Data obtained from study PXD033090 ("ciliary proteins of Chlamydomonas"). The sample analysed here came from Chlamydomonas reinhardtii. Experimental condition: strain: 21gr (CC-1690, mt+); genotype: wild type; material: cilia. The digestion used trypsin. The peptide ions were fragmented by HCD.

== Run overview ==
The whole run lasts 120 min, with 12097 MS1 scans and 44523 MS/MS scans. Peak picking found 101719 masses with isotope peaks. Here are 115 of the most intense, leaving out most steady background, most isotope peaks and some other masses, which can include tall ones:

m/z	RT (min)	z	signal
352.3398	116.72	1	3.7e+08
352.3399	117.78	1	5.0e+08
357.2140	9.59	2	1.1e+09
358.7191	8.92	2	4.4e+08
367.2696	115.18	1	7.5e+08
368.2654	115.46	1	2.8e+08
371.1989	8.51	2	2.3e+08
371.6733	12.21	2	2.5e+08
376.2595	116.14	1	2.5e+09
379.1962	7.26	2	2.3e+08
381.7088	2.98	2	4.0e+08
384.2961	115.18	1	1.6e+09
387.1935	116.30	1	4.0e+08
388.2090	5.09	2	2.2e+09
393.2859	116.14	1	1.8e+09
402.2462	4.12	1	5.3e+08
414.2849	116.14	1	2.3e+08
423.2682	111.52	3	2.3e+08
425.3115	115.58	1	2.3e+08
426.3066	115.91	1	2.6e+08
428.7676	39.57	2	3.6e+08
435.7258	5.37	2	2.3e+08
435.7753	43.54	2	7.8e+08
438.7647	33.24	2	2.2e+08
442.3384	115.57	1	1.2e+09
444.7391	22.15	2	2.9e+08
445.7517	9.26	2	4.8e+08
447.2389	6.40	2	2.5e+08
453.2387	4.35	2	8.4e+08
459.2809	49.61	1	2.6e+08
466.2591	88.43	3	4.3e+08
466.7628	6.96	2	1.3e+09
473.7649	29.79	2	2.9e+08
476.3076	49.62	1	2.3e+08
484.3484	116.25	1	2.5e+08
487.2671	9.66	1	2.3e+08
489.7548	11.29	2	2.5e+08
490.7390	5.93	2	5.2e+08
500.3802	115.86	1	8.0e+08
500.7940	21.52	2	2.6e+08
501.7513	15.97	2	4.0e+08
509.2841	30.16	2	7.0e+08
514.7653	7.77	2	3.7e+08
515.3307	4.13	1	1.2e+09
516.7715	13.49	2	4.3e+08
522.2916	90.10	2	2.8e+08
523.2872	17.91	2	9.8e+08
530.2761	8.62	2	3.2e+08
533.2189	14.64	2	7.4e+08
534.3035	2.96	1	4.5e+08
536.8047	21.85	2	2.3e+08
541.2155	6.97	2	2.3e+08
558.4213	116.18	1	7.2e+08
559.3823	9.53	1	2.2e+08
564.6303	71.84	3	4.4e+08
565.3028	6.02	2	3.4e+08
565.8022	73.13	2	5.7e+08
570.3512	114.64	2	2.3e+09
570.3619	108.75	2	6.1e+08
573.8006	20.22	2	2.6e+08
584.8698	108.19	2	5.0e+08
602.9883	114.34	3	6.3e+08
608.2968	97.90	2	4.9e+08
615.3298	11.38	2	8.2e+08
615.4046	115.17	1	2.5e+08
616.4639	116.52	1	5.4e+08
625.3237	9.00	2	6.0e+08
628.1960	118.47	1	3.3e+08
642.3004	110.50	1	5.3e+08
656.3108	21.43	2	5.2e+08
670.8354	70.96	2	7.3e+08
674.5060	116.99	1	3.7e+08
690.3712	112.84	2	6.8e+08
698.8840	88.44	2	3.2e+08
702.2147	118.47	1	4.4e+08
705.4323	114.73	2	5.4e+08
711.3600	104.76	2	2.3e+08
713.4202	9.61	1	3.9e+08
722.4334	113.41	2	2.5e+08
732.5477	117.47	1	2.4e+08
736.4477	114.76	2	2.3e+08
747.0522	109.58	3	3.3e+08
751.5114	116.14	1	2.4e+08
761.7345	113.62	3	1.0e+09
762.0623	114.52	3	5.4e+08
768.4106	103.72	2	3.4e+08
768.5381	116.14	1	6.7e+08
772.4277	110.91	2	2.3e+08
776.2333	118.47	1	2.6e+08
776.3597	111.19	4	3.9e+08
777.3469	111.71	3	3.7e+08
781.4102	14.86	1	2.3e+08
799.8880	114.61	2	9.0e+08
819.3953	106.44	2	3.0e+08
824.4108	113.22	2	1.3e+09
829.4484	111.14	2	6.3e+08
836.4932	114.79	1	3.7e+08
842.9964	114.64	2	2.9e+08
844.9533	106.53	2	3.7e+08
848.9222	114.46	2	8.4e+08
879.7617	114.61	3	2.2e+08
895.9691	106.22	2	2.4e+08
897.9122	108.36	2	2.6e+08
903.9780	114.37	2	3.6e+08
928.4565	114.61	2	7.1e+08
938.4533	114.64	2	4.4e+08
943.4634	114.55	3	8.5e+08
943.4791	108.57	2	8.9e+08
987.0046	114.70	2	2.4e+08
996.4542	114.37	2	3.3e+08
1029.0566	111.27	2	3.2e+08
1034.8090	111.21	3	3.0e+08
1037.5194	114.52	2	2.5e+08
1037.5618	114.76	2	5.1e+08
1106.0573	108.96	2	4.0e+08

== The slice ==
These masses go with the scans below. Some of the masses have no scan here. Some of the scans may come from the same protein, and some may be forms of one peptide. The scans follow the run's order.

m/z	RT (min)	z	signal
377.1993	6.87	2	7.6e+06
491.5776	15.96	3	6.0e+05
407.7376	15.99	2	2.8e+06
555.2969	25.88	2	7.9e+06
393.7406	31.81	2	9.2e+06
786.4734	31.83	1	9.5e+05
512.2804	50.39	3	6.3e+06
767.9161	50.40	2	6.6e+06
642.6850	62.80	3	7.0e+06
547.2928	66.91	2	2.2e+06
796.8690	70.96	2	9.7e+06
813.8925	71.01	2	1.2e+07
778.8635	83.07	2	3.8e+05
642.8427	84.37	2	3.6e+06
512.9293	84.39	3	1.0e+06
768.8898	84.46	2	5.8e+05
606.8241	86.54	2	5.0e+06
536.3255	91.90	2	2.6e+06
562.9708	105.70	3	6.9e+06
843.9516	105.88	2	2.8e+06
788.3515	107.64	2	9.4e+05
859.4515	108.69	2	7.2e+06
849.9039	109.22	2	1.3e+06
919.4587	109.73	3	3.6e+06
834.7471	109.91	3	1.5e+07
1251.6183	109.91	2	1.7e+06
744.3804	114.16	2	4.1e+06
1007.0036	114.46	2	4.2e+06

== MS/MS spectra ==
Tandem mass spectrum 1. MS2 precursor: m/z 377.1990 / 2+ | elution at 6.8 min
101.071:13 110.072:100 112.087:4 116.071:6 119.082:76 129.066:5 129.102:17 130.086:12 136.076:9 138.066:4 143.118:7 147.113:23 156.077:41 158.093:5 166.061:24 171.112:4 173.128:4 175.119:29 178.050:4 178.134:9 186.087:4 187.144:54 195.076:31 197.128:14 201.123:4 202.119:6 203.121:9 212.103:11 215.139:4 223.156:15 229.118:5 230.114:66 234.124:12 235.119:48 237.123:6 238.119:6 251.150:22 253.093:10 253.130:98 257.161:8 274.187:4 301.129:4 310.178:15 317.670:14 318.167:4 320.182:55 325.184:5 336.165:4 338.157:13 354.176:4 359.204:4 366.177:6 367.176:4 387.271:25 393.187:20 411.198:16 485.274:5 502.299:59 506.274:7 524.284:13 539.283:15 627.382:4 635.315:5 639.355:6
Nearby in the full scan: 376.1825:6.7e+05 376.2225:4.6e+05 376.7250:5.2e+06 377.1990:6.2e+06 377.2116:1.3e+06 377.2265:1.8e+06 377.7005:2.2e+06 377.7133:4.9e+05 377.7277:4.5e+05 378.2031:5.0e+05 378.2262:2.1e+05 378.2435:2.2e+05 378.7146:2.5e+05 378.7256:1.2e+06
Peak assignments: 156.077 (y1 +H) | 253.130 (y2 +P) | 354.176 (y3 +T) | 411.198 (y4 +G) | 524.284 (y5 +I) | 230.114 (b2 +TQ) | 138.066 (y1-H2O) | 235.119 (y2-H2O) | 336.165 (y3-H2O) | 393.187 (y4-H2O) | 506.274 (y5-H2O) | 635.315 (y6-NH3) | 317.670 (y6-H2O²⁺) | 212.103 (b2-H2O) | 325.184 (b3-H2O) | 202.119 (a2) | 101.071 (Imm-Q) | 110.072 (Imm-H)
Proposed sequence: TQIGTPH
Estimated confidence: confident

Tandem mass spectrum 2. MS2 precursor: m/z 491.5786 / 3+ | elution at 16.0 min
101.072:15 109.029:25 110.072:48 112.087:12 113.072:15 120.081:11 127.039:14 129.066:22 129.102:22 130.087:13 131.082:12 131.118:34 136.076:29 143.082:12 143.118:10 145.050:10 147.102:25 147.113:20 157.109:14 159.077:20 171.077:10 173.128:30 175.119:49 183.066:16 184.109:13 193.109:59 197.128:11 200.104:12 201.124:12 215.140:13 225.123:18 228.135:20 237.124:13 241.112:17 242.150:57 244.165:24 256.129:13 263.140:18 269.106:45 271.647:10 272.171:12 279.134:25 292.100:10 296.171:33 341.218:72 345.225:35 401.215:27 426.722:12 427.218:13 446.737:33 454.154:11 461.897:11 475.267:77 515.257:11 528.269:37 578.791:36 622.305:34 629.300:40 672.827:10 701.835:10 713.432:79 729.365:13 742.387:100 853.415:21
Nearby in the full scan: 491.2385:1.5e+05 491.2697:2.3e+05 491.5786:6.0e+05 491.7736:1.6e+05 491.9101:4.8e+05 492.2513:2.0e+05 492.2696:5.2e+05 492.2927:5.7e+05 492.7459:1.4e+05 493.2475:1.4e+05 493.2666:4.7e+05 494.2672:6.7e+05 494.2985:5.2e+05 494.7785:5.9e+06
Peak assignments: 175.119 (y1 +R) | 272.171 (y2 +P) | 296.171 (y4²⁺ +YR) | 446.737 (y7²⁺ +ATE) | 528.269 (y8²⁺ +Y) | 578.791 (y9²⁺ +T) | 622.305 (y10²⁺ +S) | 672.827 (y11²⁺ +T) | 129.066 (b2 +AG) | 157.109 (y1-H2O) | 101.072 (a2) | 112.087 (Imm-R-NH3) | 136.076 (Imm-Y)
Proposed sequence: AGTSTYATEYRPR
Estimated confidence: confident

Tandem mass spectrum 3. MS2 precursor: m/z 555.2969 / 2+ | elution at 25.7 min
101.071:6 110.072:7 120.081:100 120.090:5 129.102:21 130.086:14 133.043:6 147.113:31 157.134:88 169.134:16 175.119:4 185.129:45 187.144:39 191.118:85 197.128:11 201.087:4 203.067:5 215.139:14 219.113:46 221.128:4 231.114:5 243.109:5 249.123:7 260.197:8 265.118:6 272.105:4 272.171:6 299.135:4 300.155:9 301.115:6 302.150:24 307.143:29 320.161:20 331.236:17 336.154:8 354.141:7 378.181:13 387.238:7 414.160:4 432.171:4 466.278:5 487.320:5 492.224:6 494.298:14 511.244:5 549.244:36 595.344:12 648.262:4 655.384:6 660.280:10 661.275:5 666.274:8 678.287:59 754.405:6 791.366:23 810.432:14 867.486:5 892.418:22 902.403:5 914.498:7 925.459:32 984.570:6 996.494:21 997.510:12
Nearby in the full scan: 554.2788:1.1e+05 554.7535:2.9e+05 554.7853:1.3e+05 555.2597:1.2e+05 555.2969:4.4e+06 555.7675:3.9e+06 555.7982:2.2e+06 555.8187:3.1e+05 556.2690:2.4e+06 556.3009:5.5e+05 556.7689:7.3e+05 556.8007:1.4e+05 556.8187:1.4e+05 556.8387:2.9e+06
Peak assignments: 147.113 (y1 +K) | 260.197 (y2 +L) | 331.236 (y3 +A) | 494.298 (y4 +Y) | 595.344 (y5 +T) | 810.432 (y7 +SQ) | 925.459 (y8 +D) | 996.494 (y9 +A) | 185.129 (b2 +LA) | 300.155 (b3 +D) | 129.102 (y1-H2O) | 130.086 (y1-NH3) | 157.134 (a2) | 336.154 (int(TYA)) | 432.171 (int(DSQT)) | 101.071 (Imm-Q)
Proposed sequence: LADSQTYALK
Estimated confidence: confident
Likely interfering peptide: AFTIEGNAC[Carbamidomethyl]K [z=2] - 219.113 (b2) | 307.143 (y2) | 320.161 (b3) | 378.181 (y3) | 492.224 (y4) | 549.244 (y5) | 678.287 (y6) | 791.366 (y7) | 892.418 (y8)

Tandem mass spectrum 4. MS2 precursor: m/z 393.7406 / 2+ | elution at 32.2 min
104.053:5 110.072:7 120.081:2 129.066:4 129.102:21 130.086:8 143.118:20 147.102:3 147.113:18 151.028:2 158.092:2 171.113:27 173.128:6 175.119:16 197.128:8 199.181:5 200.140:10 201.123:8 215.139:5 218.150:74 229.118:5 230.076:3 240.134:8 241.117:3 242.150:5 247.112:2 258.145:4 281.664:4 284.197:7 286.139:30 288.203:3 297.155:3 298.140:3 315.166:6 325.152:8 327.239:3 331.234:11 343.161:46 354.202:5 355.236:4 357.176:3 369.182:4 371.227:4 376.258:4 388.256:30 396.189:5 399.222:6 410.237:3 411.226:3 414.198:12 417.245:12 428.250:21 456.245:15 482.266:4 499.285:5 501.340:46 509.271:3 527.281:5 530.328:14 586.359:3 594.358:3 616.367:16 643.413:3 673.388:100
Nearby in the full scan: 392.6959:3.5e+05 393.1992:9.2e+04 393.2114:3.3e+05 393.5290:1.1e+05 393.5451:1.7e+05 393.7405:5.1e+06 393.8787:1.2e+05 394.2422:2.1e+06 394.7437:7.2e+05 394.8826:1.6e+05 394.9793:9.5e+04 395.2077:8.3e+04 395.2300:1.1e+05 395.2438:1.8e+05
Peak assignments: 147.113 (y1 +K) | 218.150 (y2 +A) | 331.234 (y3 +I) | 388.256 (y4 +G) | 501.340 (y5 +L) | 616.367 (y6 +D) | 673.388 (y7 +G) | 171.113 (b2 +IG) | 286.139 (b3 +D) | 399.222 (b4 +L) | 456.245 (b5 +G) | 129.102 (y1-H2O) | 130.086 (y1-NH3) | 200.140 (y2-H2O) | 201.123 (y2-NH3) | 371.227 (y4-NH3) | 143.118 (a2) | 258.145 (a3) | 428.250 (a5) | 229.118 (int(DL)) | 242.150 (int(GIA)) | 284.197 (int(LGI)) | 343.161 (int(GDLG)) | 355.236 (int(LGIA))
Proposed sequence: IGDLGIAK
Estimated confidence: confident

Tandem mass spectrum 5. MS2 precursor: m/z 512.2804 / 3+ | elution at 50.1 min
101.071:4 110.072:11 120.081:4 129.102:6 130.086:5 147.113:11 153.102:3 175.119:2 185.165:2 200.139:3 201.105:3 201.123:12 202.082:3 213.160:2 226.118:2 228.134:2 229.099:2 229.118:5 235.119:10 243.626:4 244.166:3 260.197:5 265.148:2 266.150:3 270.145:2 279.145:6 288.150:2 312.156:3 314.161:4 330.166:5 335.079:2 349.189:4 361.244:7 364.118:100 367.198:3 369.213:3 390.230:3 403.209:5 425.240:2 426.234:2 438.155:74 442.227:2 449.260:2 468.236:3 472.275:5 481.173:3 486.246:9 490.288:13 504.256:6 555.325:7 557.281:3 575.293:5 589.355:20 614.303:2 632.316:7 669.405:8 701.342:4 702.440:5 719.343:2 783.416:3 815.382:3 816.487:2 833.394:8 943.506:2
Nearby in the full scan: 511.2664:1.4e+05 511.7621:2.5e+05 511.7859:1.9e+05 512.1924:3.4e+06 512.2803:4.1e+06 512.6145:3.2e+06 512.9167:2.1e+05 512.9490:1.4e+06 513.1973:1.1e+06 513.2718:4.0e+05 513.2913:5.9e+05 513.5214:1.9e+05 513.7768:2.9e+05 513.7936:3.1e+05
Peak assignments: 147.113 (y1 +K) | 260.197 (y2 +I) | 361.244 (y3 +T) | 490.288 (y4 +E) | 589.355 (y5 +V) | 702.440 (y6 +L) | 816.487 (y7 +N) | 235.119 (b2 +HP) | 403.209 (b4 +PA) | 504.256 (b5 +T) | 575.293 (b6 +A) | 288.150 (b6²⁺) | 632.316 (b7 +G) | 719.343 (b8 +S) | 833.394 (b9 +N) | 129.102 (y1-H2O) | 130.086 (y1-NH3) | 472.275 (y4-H2O) | 943.506 (y9-NH3) | 314.161 (b3-H2O) | 486.246 (b5-H2O) | 243.626 (b5-H2O²⁺) | 557.281 (b6-H2O) | 279.145 (b6-H2O²⁺) | 614.303 (b7-H2O) | 701.342 (b8-H2O) | 815.382 (b9-H2O) | 266.150 (int(PPA)) | 270.145 (int(PAT)) | 312.156 (int(VET-H2O)) | 330.166 (int(VET)) | 367.198 (int(PPAT)) | 110.072 (Imm-H)
Proposed sequence: HPPATAGSNLVETIK
Estimated confidence: confident

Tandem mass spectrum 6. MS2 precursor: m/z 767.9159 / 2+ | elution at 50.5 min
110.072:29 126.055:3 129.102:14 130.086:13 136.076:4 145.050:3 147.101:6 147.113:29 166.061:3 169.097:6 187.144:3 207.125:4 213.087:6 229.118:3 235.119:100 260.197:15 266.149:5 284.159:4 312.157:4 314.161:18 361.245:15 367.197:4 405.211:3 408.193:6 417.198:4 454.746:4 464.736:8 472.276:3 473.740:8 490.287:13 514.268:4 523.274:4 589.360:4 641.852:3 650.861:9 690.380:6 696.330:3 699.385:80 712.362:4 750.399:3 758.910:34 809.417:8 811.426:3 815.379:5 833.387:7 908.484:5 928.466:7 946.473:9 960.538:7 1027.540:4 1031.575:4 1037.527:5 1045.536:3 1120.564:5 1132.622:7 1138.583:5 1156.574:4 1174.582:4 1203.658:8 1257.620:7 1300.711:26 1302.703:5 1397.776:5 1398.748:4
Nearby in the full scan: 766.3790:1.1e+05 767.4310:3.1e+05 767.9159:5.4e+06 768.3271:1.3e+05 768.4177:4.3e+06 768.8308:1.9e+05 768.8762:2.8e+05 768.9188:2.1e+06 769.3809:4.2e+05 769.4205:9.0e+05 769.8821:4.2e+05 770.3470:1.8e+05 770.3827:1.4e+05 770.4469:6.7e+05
The same neutral mass as scan 5, in a different charge state and at about the same time. The peaks in common include that scan's b2, b9, y1, y2, y3, y4 and y5.
Peak assignments: 147.113 (y1 +K) | 260.197 (y2 +I) | 361.245 (y3 +T) | 490.287 (y4 +E) | 589.360 (y5 +V) | 960.538 (y9) | 1031.575 (y10 +A) | 1132.622 (y11 +T) | 1203.658 (y12 +A) | 1300.711 (y13 +P) | 650.861 (y13²⁺) | 1397.776 (y14 +P) | 699.385 (y14²⁺) | 235.119 (b2 +HP) | 833.387 (b9) | 417.198 (b9²⁺) | 946.473 (b10 +L) | 473.740 (b10²⁺) | 1045.536 (b11 +V) | 523.274 (b11²⁺) | 1174.582 (b12 +E) | 129.102 (y1-H2O) | 130.086 (y1-NH3) | 472.276 (y4-H2O) | 641.852 (y13-H2O²⁺) | 690.380 (y14-H2O²⁺) | 314.161 (b3-H2O) | 815.379 (b9-H2O) | 408.193 (b9-H2O²⁺) | 928.466 (b10-H2O) | 464.736 (b10-H2O²⁺) | 1027.540 (b11-H2O) | 514.268 (b11-H2O²⁺) | 1156.574 (b12-H2O) | 1257.620 (b13-H2O) | 207.125 (a2) | 758.910 (prec-H2O²⁺) | 169.097 (int(PA)) | 229.118 (int(VE)) | 266.149 (int(PPA)) | 367.197 (int(PPAT)) | 110.072 (Imm-H)
Proposed sequence: HPPATAGSNLVETIK
Estimated confidence: confident

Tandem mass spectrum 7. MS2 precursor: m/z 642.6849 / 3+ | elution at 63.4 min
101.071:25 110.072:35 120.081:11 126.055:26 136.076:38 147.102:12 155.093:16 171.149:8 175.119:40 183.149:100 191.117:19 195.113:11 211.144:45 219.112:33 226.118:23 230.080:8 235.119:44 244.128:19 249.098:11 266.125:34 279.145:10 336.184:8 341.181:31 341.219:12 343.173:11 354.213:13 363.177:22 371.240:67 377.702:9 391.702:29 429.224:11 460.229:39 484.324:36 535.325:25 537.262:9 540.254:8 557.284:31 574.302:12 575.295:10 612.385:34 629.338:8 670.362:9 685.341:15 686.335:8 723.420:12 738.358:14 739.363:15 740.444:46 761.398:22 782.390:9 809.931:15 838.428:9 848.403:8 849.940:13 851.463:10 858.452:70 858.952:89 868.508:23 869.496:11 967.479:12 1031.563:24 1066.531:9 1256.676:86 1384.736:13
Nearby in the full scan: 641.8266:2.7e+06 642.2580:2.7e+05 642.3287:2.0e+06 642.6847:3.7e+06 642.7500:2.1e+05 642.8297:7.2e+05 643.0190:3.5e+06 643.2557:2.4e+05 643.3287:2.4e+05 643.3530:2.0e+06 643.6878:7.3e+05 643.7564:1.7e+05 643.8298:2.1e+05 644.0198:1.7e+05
Peak assignments: 175.119 (y1 +R) | 371.240 (y3 +PV) | 484.324 (y4 +L) | 612.385 (y5 +Q) | 740.444 (y6 +Q) | 868.508 (y7 +Q) | 1031.563 (y8 +Y) | 1256.676 (y10 +PQ) | 1384.736 (y11 +Q) | 761.398 (y12²⁺ +H) | 809.931 (y13²⁺ +P) | 858.452 (y14²⁺ +P) | 211.144 (b2 +LP) | 670.362 (b6) | 354.213 (y3-NH3) | 723.420 (y6-NH3) | 849.940 (y14-NH3²⁺) | 183.149 (a2) | 195.113 (int(PP)) | 226.118 (int(QP)) | 235.119 (int(PH)) | 266.125 (int(HQ)) | 363.177 (int(PHQ)) | 429.224 (int(PPPH)) | 460.229 (int(PPHQ)) | 557.284 (int(PPPHQ)) | 685.341 (int(PPHQPQ)) | 101.071 (Imm-Q) | 110.072 (Imm-H) | 136.076 (Imm-Y) | 858.952 (y14²⁺ isotope)
Proposed sequence: LPPPHQPQYQQQLPVR
Estimated confidence: confident

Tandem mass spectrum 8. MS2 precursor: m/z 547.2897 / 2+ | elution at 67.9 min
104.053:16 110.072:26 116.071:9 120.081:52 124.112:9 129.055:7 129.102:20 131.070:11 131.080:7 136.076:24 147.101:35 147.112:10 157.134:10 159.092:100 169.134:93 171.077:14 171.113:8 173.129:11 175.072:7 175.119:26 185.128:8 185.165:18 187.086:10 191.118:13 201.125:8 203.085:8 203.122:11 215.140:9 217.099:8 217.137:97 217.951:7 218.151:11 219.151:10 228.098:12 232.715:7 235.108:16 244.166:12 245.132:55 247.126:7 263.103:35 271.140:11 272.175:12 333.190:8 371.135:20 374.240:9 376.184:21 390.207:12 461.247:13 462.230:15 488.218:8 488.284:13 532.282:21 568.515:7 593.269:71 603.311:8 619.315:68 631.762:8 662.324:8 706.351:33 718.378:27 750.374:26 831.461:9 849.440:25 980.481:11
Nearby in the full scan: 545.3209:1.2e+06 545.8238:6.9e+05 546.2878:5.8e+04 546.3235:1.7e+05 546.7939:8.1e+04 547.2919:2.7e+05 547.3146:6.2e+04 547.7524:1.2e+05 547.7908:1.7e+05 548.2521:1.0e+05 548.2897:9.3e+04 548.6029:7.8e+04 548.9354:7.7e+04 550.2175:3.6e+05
Peak assignments: 147.112 (y1 +K) | 218.151 (y2 +A) | 374.240 (y4 +GV) | 488.284 (y5 +N) | 603.311 (y6 +D) | 750.374 (y7 +F) | 849.440 (y8 +V) | 980.481 (y9 +M) | 245.132 (b2 +IM) | 129.102 (y1-H2O) | 201.125 (y2-NH3) | 217.137 (a2) | 271.140 (int(NGV)) | 104.053 (Imm-M) | 120.081 (Imm-F)
Proposed sequence: IMVFDNGVAK
Estimated confidence: confident

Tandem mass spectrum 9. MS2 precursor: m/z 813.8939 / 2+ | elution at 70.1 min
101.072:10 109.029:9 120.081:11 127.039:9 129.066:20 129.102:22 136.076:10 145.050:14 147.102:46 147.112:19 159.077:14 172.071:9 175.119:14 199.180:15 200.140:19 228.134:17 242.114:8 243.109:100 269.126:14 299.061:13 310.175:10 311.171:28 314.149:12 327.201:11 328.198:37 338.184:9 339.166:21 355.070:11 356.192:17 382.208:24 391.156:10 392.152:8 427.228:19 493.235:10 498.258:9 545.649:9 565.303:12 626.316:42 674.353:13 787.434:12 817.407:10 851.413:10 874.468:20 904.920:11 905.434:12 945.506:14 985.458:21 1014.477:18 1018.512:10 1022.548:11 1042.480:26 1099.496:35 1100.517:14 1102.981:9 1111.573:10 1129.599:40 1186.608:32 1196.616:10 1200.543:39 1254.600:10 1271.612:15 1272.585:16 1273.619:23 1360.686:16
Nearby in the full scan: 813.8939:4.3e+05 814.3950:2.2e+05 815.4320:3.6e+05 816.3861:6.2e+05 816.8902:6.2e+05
Peak assignments: 147.112 (y1 +K) | 310.175 (y2 +Y) | 498.258 (y4 +ST) | 626.316 (y6 +GA) | 985.458 (y9 +PFD) | 493.235 (y9²⁺) | 1042.480 (y10 +G) | 1099.496 (y11 +G) | 1200.543 (y12 +T) | 1271.612 (y13 +A) | 129.066 (b2 +AG) | 243.109 (b3 +N) | 356.192 (b4 +L) | 427.228 (b5 +A) | 129.102 (y1-H2O) | 338.184 (b4-H2O) | 339.166 (b4-NH3) | 101.072 (a2) | 328.198 (a4) | 120.081 (Imm-F) | 136.076 (Imm-Y)
Proposed sequence: AGNLATGGPFDGASTYK
Estimated confidence: confident

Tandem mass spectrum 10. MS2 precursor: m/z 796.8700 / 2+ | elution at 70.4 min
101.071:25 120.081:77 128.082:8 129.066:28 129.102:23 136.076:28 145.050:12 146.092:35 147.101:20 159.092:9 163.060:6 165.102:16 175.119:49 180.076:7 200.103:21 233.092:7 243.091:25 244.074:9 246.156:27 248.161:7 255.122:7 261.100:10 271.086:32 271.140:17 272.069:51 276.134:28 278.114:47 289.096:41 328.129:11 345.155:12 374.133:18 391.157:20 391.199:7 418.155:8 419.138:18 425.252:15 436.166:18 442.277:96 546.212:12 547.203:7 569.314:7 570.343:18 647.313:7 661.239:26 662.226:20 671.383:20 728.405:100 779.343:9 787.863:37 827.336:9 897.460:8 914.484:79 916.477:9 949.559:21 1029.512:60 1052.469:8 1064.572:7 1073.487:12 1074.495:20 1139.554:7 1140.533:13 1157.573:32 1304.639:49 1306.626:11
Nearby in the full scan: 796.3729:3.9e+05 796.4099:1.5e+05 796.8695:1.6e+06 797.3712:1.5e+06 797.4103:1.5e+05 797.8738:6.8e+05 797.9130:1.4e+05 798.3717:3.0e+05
Peak assignments: 175.119 (y1 +R) | 246.156 (y2 +A) | 442.277 (y4 +PV) | 671.383 (y6 +TQ) | 728.405 (y7 +G) | 914.484 (y8 +W) | 1029.512 (y9 +D) | 1157.573 (y10 +Q) | 1304.639 (y11 +F) | 289.096 (b2 +QC[Carbamidomethyl]) | 436.166 (b3 +F) | 425.252 (y4-NH3) | 897.460 (y8-NH3) | 1139.554 (y10-H2O) | 271.086 (b2-H2O) | 272.069 (b2-NH3) | 418.155 (b3-H2O) | 419.138 (b3-NH3) | 546.212 (b4-H2O) | 661.239 (b5-H2O) | 662.226 (b5-NH3) | 101.071 (a1) | 261.100 (a2) | 787.863 (prec-H2O²⁺) | 276.134 (int(FQ)) | 345.155 (int(WGT)) | 120.081 (Imm-F) | 159.092 (Imm-W)
Proposed sequence: QC[Carbamidomethyl]FQDWGTQPVAR
Estimated confidence: confident

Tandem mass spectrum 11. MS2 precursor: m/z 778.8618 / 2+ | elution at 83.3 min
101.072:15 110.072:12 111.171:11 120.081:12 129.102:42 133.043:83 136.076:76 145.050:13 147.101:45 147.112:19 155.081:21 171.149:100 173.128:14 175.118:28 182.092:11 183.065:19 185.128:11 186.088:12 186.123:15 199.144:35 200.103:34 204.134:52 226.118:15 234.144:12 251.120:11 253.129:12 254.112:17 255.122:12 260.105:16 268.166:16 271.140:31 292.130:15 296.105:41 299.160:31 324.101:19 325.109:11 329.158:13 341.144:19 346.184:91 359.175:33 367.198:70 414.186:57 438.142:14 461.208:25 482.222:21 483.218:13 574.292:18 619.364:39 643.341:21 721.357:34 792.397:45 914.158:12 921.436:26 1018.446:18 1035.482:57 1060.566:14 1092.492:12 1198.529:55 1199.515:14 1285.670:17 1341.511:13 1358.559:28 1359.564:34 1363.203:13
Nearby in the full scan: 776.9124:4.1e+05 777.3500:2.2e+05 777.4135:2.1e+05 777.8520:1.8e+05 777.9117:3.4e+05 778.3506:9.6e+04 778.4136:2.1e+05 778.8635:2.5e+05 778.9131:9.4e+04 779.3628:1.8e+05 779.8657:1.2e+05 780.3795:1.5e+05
Peak assignments: 175.118 (y1 +R) | 346.184 (y3 +GN) | 461.208 (y4 +D) | 574.292 (y5 +L) | 721.357 (y6 +F) | 792.397 (y7 +A) | 921.436 (y8 +E) | 1035.482 (y9 +N) | 1198.529 (y10 +Y) | 1358.559 (y11 +C[Carbamidomethyl]) | 199.144 (b2 +VV) | 359.175 (b3 +C[Carbamidomethyl]) | 329.158 (y3-NH3) | 1018.446 (y9-NH3) | 171.149 (a2) | 438.142 (int(C[Carbamidomethyl]YN)) | 120.081 (Imm-F) | 133.043 (Imm-C(cam)) | 136.076 (Imm-Y) | 1359.564 (y11 isotope)
Proposed sequence: VVC[Carbamidomethyl]YNEAFLDGNR
Estimated confidence: confident

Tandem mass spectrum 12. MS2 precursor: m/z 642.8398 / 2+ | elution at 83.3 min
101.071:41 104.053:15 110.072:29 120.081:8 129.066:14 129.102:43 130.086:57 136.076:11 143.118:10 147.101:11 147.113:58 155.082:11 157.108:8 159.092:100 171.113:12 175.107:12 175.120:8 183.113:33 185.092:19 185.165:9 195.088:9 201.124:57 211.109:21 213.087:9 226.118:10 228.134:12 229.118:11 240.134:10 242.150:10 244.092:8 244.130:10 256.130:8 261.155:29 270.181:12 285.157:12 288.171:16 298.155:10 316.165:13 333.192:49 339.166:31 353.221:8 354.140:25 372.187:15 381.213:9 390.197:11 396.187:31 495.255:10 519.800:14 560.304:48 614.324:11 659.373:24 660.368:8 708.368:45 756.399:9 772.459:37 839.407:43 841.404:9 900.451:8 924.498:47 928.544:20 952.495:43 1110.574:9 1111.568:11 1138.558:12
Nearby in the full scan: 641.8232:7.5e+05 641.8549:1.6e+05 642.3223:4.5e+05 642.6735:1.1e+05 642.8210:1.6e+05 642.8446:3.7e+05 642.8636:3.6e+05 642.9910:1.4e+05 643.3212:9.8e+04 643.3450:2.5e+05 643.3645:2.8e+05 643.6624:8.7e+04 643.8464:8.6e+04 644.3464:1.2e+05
Peak assignments: 147.113 (y1 +K) | 333.192 (y2 +W) | 708.368 (b6) | 839.407 (b7 +M) | 952.495 (b8 +I) | 129.102 (y1-H2O) | 130.086 (y1-NH3) | 316.165 (y2-NH3) | 1110.574 (y9-H2O) | 288.171 (b5-H2O²⁺) | 924.498 (a8) | 104.053 (Imm-M) | 159.092 (Imm-W) | 1111.568 (y9-H2O isotope)
Proposed sequence: RPLPEDMIWK
Estimated confidence: probable

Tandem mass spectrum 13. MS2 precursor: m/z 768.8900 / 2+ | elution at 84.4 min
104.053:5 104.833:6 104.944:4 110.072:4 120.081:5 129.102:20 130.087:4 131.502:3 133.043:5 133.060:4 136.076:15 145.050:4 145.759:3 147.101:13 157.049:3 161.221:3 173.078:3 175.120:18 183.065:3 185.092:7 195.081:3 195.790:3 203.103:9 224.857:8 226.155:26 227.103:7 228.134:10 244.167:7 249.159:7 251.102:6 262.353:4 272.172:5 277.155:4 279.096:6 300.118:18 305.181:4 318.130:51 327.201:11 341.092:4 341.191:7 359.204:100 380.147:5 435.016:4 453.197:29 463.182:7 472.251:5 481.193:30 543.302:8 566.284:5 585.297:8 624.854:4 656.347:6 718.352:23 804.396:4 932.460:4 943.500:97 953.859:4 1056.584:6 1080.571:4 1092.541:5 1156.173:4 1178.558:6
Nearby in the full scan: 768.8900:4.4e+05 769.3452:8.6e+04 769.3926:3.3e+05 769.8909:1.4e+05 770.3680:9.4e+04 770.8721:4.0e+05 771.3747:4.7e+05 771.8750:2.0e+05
Peak assignments: 175.120 (y1 +R) | 359.204 (y3 +PS) | 718.352 (y6 +PFD) | 943.500 (y8 +PK) | 472.251 (y8²⁺) | 1056.584 (y9 +I) | 203.103 (b2 +TT) | 318.130 (b3 +D) | 481.193 (b4 +Y) | 341.191 (y3-H2O) | 185.092 (b2-H2O) | 300.118 (b3-H2O) | 463.182 (b4-H2O) | 453.197 (a4) | 226.155 (int(PK)) | 249.159 (int(YI-CO)) | 251.102 (int(DY-CO)) | 277.155 (int(YI)) | 279.096 (int(DY)) | 380.147 (int(TDY)) | 120.081 (Imm-F) | 136.076 (Imm-Y)
Proposed sequence: TTDYIPKPFDPSR
Estimated confidence: confident

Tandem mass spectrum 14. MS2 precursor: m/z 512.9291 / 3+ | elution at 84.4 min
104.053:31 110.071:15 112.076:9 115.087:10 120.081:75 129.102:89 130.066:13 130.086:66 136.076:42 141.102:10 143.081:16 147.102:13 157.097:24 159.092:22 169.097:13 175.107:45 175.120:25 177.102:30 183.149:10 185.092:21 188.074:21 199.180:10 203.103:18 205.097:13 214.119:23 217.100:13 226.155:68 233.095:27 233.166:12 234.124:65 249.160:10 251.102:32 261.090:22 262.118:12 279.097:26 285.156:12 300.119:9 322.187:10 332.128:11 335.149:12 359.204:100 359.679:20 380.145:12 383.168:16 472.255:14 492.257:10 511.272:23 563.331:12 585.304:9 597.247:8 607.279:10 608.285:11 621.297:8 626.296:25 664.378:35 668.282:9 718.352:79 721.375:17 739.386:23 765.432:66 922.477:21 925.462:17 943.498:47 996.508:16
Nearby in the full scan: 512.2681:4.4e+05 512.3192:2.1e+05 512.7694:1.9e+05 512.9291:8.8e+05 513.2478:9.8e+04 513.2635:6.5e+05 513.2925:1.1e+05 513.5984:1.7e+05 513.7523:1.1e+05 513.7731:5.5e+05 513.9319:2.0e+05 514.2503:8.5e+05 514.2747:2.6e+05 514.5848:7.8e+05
The same neutral mass as scan 13, in a different charge state and at about the same time. The peaks in common include scan 13's b2, y1, y3, y6, y8 and y8²⁺.
Peak assignments: 175.120 (y1 +R) | 359.204 (y3 +PS) | 621.297 (y5 +FD) | 718.352 (y6 +P) | 359.679 (y6²⁺) | 943.498 (y8 +PK) | 472.255 (y8²⁺) | 203.103 (b2 +TT) | 185.092 (b2-H2O) | 300.119 (b3-H2O) | 175.107 (a2) | 380.145 (int(TDY)) | 585.304 (int(PKPFD)) | 120.081 (Imm-F) | 136.076 (Imm-Y)
Proposed sequence: TTDYIPKPFDPSR
Estimated confidence: confident

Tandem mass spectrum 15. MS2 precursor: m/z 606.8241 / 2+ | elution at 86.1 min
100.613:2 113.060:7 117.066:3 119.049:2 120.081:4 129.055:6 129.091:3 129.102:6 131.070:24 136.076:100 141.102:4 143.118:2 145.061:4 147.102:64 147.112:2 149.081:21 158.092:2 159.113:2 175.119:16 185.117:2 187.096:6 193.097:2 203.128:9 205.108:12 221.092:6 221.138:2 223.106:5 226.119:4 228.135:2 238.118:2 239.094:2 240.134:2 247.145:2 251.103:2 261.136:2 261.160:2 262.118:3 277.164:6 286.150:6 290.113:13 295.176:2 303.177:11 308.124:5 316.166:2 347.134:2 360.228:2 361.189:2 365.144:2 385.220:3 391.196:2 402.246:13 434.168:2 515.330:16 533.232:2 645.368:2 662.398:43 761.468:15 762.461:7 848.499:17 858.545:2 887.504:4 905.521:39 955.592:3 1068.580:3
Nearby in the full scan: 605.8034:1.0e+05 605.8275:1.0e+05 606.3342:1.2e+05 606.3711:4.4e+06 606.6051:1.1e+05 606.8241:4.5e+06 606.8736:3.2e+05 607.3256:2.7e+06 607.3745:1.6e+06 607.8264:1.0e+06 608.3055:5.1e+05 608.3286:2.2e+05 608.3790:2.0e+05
Peak assignments: 175.119 (y1 +R) | 303.177 (y2 +Q) | 402.246 (y3 +V) | 515.330 (y4 +L) | 662.398 (y5 +F) | 761.468 (y6 +V) | 848.499 (y7 +S) | 905.521 (y8 +G) | 1068.580 (y9 +Y) | 145.061 (b2 +GS) | 308.124 (b3 +Y) | 365.144 (b4 +G) | 158.092 (y1-NH3) | 286.150 (y2-NH3) | 385.220 (y3-NH3) | 645.368 (y5-NH3) | 887.504 (y8-H2O) | 290.113 (b3-H2O) | 347.134 (b4-H2O) | 434.168 (b5-H2O) | 533.232 (b6-H2O) | 117.066 (a2) | 193.097 (int(YG-CO)) | 221.092 (int(YG)) | 223.106 (int(SY-CO)) | 228.135 (int(VQ)) | 247.145 (int(VF)) | 251.103 (int(SY)) | 261.160 (int(FL)) | 360.228 (int(VFL)) | 391.196 (int(GSVF)) | 120.081 (Imm-F) | 136.076 (Imm-Y)
Proposed sequence: GSYGSVFLVQR
Estimated confidence: confident

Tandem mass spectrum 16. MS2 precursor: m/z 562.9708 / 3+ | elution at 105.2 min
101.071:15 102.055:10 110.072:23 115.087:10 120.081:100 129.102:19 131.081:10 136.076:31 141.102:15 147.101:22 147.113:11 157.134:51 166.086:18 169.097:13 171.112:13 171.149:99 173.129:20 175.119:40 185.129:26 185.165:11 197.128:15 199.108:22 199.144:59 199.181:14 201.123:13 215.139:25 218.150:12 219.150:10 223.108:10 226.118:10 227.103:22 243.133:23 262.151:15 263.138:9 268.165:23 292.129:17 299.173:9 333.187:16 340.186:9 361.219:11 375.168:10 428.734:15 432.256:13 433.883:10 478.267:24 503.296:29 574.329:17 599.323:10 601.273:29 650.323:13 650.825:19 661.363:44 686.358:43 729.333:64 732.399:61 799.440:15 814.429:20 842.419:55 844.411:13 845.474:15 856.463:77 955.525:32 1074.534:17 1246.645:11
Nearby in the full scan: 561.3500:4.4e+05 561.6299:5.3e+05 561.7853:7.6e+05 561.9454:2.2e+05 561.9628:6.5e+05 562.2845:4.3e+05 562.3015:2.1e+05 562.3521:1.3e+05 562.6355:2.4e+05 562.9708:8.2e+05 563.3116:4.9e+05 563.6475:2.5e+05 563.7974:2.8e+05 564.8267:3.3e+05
Peak assignments: 175.119 (y1 +R) | 262.151 (y2 +S) | 333.187 (y3 +A) | 432.256 (y4 +V) | 503.296 (y5 +A) | 574.329 (y6 +A) | 661.363 (y7 +S) | 732.399 (y8 +A) | 601.273 (b5) | 729.333 (b6 +Q) | 842.419 (b7 +I) | 101.071 (Imm-Q)
Proposed sequence: RPTMDQILASAAVASR
Estimated confidence: confident

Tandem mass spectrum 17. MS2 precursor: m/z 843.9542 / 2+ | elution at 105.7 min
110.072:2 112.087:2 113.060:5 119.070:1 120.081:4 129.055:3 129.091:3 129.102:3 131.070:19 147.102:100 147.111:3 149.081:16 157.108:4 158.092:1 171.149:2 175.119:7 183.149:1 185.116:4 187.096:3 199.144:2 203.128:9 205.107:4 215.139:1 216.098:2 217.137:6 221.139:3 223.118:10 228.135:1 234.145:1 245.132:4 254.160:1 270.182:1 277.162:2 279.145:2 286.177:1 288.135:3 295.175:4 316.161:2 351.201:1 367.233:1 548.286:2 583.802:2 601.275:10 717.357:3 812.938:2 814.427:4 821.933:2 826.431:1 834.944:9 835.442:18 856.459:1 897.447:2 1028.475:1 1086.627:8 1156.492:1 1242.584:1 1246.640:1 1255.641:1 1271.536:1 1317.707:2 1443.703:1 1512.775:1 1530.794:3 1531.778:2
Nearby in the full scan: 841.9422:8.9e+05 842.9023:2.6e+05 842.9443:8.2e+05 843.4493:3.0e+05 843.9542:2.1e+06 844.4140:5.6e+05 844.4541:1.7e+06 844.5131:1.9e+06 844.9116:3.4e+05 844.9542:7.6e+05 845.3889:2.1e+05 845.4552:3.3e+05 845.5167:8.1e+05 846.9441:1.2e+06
Peak assignments: 175.119 (y1 +R) | 1086.627 (y11) | 1530.794 (y15) | 254.160 (b2 +RP) | 601.275 (b5 +TMD) | 1255.641 (b12) | 1512.775 (b15 +VAS) | 157.108 (y1-H2O) | 158.092 (y1-NH3) | 316.161 (y3-NH3) | 548.286 (b10-H2O²⁺) | 583.802 (b11-H2O²⁺) | 834.944 (prec-H2O²⁺) | 835.442 (prec-NH3²⁺) | 112.087 (Imm-R-NH3)
Proposed sequence: RPTMDQILASAAVASR
Estimated confidence: probable

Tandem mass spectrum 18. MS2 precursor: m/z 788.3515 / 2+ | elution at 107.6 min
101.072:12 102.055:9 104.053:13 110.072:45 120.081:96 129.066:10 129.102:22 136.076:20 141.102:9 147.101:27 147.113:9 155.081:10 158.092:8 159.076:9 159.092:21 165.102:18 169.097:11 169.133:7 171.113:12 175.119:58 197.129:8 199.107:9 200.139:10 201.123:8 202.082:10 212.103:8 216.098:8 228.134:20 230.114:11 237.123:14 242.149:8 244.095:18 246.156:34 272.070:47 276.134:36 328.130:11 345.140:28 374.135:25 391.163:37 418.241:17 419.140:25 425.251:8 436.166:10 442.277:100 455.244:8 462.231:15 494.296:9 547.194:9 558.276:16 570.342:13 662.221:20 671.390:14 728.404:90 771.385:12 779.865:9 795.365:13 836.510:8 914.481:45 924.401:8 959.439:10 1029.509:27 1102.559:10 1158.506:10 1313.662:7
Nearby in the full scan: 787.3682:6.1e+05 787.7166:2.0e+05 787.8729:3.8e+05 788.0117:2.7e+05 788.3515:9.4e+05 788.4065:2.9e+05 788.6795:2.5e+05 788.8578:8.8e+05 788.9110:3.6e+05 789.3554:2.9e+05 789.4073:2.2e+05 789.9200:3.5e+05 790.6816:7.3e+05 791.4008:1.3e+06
Compared with scan 10, this peptide measures about 17.04 Da lighter. Shared peaks include that scan's y1, y2, y4, y6, y7, y8 and y9. Shifted by that mass: scan 10's b3 to 419.140.
Peak assignments: 175.119 (y1 +R) | 246.156 (y2 +A) | 442.277 (y4 +PV) | 570.342 (y5 +Q) | 671.390 (y6 +T) | 728.404 (y7 +G) | 914.481 (y8 +W) | 1029.509 (y9 +D) | 272.070 (b2 +[Gln->pyro-Glu]-QC[Carbamidomethyl]) | 419.140 (b3 +F) | 547.194 (b4 +Q) | 662.221 (b5 +D) | 158.092 (y1-NH3) | 425.251 (y4-NH3) | 159.076 (int(GT)) | 169.133 (int(PV-CO)) | 171.113 (int(VA)) | 197.129 (int(PV)) | 212.103 (int(TQ-H2O)) | 216.098 (int(QD-CO)) | 230.114 (int(TQ)) | 244.095 (int(QD)) | 276.134 (int(FQ)) | 391.163 (int(FQD)) | 436.166 (int(C[Carbamidomethyl]FQ)) | 101.072 (Imm-Q) | 120.081 (Imm-F) | 159.092 (Imm-W)
Proposed sequence: [Gln->pyro-Glu]-QC[Carbamidomethyl]FQDWGTQPVAR
Estimated confidence: probable

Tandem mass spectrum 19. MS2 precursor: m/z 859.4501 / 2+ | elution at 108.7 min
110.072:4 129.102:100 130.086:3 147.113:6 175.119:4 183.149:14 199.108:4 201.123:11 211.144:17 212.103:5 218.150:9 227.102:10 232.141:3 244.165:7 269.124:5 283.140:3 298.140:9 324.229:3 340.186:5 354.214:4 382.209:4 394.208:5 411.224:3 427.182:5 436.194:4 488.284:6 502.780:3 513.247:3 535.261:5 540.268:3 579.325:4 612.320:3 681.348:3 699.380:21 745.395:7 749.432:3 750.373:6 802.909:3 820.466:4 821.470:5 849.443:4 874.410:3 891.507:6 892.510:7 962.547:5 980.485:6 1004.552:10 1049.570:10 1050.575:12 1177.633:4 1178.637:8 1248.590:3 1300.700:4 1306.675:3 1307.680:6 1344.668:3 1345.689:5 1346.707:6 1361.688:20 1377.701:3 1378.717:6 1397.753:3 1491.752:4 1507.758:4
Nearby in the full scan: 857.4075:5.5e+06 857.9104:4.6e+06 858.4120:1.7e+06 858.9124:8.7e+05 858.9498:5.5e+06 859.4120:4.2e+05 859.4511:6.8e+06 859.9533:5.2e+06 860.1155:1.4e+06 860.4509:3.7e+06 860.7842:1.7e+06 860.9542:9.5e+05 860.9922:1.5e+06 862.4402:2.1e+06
Relative to scan 8, this peptide measures about 624.32 Da heavier. Shared peaks include scan 8's y1, y2, y5, y7, y8 and y9.
Peak assignments: 147.113 (y1 +K) | 218.150 (y2 +A) | 488.284 (y5 +NGV) | 750.373 (y7 +FD) | 849.443 (y8 +V) | 980.485 (y9 +M) | 1361.688 (y13) | 681.348 (y13²⁺) | 745.395 (y14²⁺ +K) | 1344.668 (b12) | 129.102 (y1-H2O) | 130.086 (y1-NH3) | 340.186 (b3-NH3) | 201.123 (a2)
Proposed sequence: DIKPGNIMVFDNGVAK
Estimated confidence: confident
Likely interfering peptide: LPEAEQSAAAAVALYGR [z=2] - 175.119 (y1) | 211.144 (b2) | 232.141 (y2) | 411.224 (b4) | 540.268 (b5) | 579.325 (y5) | 749.432 (y7) | 820.466 (y8) | 891.507 (y9) | 962.547 (y10) | 1049.570 (y11) | 1177.633 (y12) | 1306.675 (y13)

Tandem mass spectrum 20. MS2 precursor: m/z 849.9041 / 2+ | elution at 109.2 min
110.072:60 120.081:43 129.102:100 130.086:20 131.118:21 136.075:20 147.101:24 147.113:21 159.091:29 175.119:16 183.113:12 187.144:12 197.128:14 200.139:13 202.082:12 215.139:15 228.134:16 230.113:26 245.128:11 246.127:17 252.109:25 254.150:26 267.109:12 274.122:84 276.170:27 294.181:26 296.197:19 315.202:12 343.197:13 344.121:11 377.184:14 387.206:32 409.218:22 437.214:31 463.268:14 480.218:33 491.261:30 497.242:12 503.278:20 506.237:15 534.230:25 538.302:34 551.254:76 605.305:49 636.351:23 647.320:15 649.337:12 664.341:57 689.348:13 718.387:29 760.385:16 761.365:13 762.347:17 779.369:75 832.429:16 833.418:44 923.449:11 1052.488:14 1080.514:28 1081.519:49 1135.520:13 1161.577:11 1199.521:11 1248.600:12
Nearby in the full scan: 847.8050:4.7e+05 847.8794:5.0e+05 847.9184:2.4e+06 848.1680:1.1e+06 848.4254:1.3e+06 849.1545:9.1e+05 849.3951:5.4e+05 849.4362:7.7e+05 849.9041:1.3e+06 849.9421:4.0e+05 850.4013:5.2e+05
Peak assignments: 147.113 (y1 +K) | 503.278 (y5) | 689.348 (y7 +AD) | 760.385 (y8 +A) | 923.449 (y9 +Y) | 1052.488 (y10 +E) | 1199.521 (y11 +M[Oxidation]) | 274.122 (b2 +LC[Carbamidomethyl]) | 387.206 (b3 +I) | 647.320 (b5 +IM[Oxidation]) | 1081.519 (b9) | 129.102 (y1-H2O) | 130.086 (y1-NH3) | 200.139 (y2-H2O) | 1135.520 (y11-CH4SO) | 246.127 (a2) | 136.075 (Imm-Y)
Proposed sequence: LC[Carbamidomethyl]IIM[Oxidation]EYAADGDLAK
Estimated confidence: probable

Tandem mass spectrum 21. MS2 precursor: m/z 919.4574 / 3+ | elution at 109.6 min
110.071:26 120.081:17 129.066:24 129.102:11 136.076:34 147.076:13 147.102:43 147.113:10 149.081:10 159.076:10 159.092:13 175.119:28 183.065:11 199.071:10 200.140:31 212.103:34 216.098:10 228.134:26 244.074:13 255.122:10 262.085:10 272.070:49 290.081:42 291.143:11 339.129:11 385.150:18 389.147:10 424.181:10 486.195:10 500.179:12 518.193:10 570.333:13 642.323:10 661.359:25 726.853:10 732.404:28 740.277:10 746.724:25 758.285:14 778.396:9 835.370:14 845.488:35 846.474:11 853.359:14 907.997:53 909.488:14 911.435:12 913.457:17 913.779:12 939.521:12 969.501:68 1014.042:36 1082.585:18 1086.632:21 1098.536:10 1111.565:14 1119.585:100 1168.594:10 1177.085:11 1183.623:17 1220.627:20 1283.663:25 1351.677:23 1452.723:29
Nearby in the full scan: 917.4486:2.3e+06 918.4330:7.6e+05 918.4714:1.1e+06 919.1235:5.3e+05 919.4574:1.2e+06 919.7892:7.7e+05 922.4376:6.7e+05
Peak assignments: 175.119 (y1 +R) | 661.359 (y7) | 732.404 (y8 +A) | 845.488 (y9 +L) | 1086.632 (y11 +QI) | 907.997 (y17²⁺) | 1014.042 (y19²⁺ +PD) | 1119.585 (y21²⁺ +PN) | 1177.085 (y22²⁺ +D) | 290.081 (b2 +EC[Carbamidomethyl]) | 518.193 (b4 +LD) | 835.370 (b14²⁺) | 1168.594 (y22-NH3²⁺) | 272.070 (b2-H2O) | 385.150 (b3-H2O) | 500.179 (b4-H2O) | 262.085 (a2) | 913.457 (prec-NH3³⁺) | 159.076 (int(AS)) | 212.103 (int(PN)) | 389.147 (int(C[Carbamidomethyl]LD)) | 424.181 (int(DPNP))
Proposed sequence: EC[Carbamidomethyl]LDPNPDKRPTMDQILASAAVASR with an M+1 precursor
Estimated confidence: probable

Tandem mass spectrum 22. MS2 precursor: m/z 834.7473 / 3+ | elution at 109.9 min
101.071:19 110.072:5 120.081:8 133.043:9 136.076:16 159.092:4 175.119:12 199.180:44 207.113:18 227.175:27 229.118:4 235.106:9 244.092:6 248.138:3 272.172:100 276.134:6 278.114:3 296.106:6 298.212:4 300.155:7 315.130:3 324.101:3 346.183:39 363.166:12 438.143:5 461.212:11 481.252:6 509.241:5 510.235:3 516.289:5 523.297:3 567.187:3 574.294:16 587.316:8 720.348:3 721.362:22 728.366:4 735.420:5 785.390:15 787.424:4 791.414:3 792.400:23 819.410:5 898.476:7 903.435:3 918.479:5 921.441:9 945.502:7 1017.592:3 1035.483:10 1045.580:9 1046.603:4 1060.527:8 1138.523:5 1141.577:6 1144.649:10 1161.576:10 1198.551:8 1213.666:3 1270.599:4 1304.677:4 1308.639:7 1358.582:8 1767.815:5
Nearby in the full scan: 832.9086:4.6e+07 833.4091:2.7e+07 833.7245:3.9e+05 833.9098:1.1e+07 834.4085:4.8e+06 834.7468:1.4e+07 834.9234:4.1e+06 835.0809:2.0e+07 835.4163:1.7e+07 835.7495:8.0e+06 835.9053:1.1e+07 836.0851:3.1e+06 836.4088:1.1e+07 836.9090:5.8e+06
Compared with scan 11, this peptide measures about 945.51 Da heavier. The peaks in common include scan 11's y4, y5, y6, y7, y8, y9, y10 and y11. Shifted by that mass: scan 11's b2 to 1144.649 (b11 here), b3 to 1304.677 (b12 here).
Peak assignments: 175.119 (y1 +R) | 346.183 (y3 +GN) | 461.212 (y4 +D) | 574.294 (y5 +L) | 721.362 (y6 +F) | 792.400 (y7 +A) | 921.441 (y8 +E) | 1035.483 (y9 +N) | 1198.551 (y10 +Y) | 1358.582 (y11 +C[Carbamidomethyl]) | 1767.815 (y15) | 1138.523 (y20²⁺) | 227.175 (b2 +LL) | 298.212 (b3 +A) | 735.420 (b7) | 1045.580 (b10 +PNV) | 523.297 (b10²⁺) | 1144.649 (b11 +V) | 1304.677 (b12 +C[Carbamidomethyl]) | 903.435 (y8-H2O) | 509.241 (y9-H2O²⁺) | 199.180 (a2) | 244.092 (int(NE)) | 278.114 (int(YN)) | 296.106 (int(C[Carbamidomethyl]Y-CO)) | 315.130 (int(NEA)) | 324.101 (int(C[Carbamidomethyl]Y)) | 438.143 (int(C[Carbamidomethyl]YN)) | 567.187 (int(C[Carbamidomethyl]YNE)) | 110.072 (Imm-H) | 120.081 (Imm-F) | 133.043 (Imm-C(cam)) | 136.076 (Imm-Y)
Proposed sequence: LLASVNHPNVVC[Carbamidomethyl]YNEAFLDGNR
Estimated confidence: confident
Likely interfering peptide: LDAVEGWLGPDGAAAAR [z=2] - 229.118 (b2) | 300.155 (b3) | 516.289 (y6) | 728.366 (y8) | 785.390 (y9) | 898.476 (y10) | 1141.577 (y12)

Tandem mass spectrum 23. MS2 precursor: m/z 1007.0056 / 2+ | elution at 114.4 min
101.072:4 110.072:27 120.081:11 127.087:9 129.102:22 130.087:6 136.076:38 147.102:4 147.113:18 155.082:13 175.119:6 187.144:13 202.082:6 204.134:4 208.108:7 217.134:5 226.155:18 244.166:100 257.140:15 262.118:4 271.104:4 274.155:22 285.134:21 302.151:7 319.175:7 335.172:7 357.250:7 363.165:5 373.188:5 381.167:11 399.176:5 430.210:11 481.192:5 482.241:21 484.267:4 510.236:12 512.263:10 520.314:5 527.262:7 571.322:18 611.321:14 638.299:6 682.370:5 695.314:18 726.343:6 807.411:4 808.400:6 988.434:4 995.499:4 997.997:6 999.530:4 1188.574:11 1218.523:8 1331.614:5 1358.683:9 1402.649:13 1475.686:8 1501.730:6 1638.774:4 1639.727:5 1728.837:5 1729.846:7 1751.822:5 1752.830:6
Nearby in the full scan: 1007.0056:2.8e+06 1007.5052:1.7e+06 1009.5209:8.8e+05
Peak assignments: 147.113 (y1 +K) | 244.166 (y2 +P) | 357.250 (y3 +I) | 520.314 (y4 +Y) | 1188.574 (y10) | 1358.683 (y12 +GI) | 527.262 (b5) | 129.102 (y1-H2O) | 130.087 (y1-NH3) | 226.155 (y2-H2O) | 208.108 (b2-H2O) | 363.165 (b4-NH3) | 510.236 (b5-NH3) | 638.299 (b6-NH3) | 695.314 (b7-NH3) | 807.411 (b8-H2O) | 808.400 (b8-NH3) | 995.499 (b10-H2O) | 1475.686 (b14-H2O) | 1639.727 (b15-NH3) | 1751.822 (b16-H2O) | 101.072 (a1) | 997.997 (prec-H2O²⁺) | 127.087 (int(PG-CO)) | 155.082 (int(PG)) | 302.151 (int(GPF)) | 373.188 (int(PFQ)) | 430.210 (int(GPFQ)) | 481.192 (int(YTTD)) | 120.081 (Imm-F) | 136.076 (Imm-Y) | 1752.830 (b16-H2O isotope)
Proposed sequence: QPGPFQGISTYTTDYIPK
Estimated confidence: probable

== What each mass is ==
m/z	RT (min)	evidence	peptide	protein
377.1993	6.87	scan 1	TQIGTPH	non-specific serine/threonine protein kinase (A0A2K3D5H6)
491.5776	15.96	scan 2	AGTSTYATEYRPR	Uncharacterized protein (A8J907)
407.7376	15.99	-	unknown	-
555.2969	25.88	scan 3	LADSQTYALK	non-specific serine/threonine protein kinase (A0A2K3D5H6)
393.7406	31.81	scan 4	IGDLGIAK	non-specific serine/threonine protein kinase (A0A2K3D5H6)
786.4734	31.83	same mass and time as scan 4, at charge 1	IGDLGIAK	non-specific serine/threonine protein kinase (A0A2K3D5H6)
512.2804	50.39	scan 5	HPPATAGSNLVETIK	non-specific serine/threonine protein kinase (A0A2K3D5H6)
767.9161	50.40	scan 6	HPPATAGSNLVETIK	non-specific serine/threonine protein kinase (A0A2K3D5H6)
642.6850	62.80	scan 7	LPPPHQPQYQQQLPVR	non-specific serine/threonine protein kinase (A0A2K3D5H6)
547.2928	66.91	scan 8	IMVFDNGVAK	non-specific serine/threonine protein kinase (A0A2K3D5H6)
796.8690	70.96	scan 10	QC[Carbamidomethyl]FQDWGTQPVAR	Uncharacterized protein (A8J907)
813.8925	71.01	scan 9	AGNLATGGPFDGASTYK	Uncharacterized protein (A8J907)
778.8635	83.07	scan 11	VVC[Carbamidomethyl]YNEAFLDGNR	non-specific serine/threonine protein kinase (A0A2K3D5H6)
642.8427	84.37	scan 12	RPLPEDMIWK	non-specific serine/threonine protein kinase (A0A2K3D5H6)
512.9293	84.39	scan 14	TTDYIPKPFDPSR	Uncharacterized protein (A8J907)
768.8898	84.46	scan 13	TTDYIPKPFDPSR	Uncharacterized protein (A8J907)
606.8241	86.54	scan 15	GSYGSVFLVQR	non-specific serine/threonine protein kinase (A0A2K3D5H6)
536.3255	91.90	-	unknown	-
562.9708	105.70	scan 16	RPTMDQILASAAVASR	non-specific serine/threonine protein kinase (A0A2K3D5H6)
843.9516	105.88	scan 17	RPTMDQILASAAVASR	non-specific serine/threonine protein kinase (A0A2K3D5H6)
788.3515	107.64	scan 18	[Gln->pyro-Glu]-QC[Carbamidomethyl]FQDWGTQPVAR	Uncharacterized protein (A8J907)
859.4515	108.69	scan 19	DIKPGNIMVFDNGVAK	non-specific serine/threonine protein kinase (A0A2K3D5H6)
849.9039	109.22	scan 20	LC[Carbamidomethyl]IIM[Oxidation]EYAADGDLAK	non-specific serine/threonine protein kinase (A0A2K3D5H6)
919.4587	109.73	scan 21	EC[Carbamidomethyl]LDPNPDKRPTMDQILASAAVASR with an M+1 precursor	non-specific serine/threonine protein kinase (A0A2K3D5H6)
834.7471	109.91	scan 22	LLASVNHPNVVC[Carbamidomethyl]YNEAFLDGNR	non-specific serine/threonine protein kinase (A0A2K3D5H6)
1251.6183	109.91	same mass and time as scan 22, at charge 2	LLASVNHPNVVC[Carbamidomethyl]YNEAFLDGNR	non-specific serine/threonine protein kinase (A0A2K3D5H6)
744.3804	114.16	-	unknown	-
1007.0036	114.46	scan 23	QPGPFQGISTYTTDYIPK	Uncharacterized protein (A8J907)

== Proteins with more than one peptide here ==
- Scans 1, 3, 4, 5, 6, 7, 8, 11, 12, 15, 16, 17, 19, 20, 21 and 22: 14 peptides of non-specific serine/threonine protein kinase (CHLRE_12g560350v5, A0A2K3D5H6). These scans cover residues 20-40, 61-97, 107-116, 137-160, 170-176, 245-269, 279-293 and 343-358 of its 656 residues.
- Scans 2, 9, 10, 13, 14, 18 and 23: 5 peptides of Uncharacterized protein (CHLRE_06g278194v5, A8J907). These scans cover residues 280-292, 354-366, 372-388 and 414-437 of its 457 residues.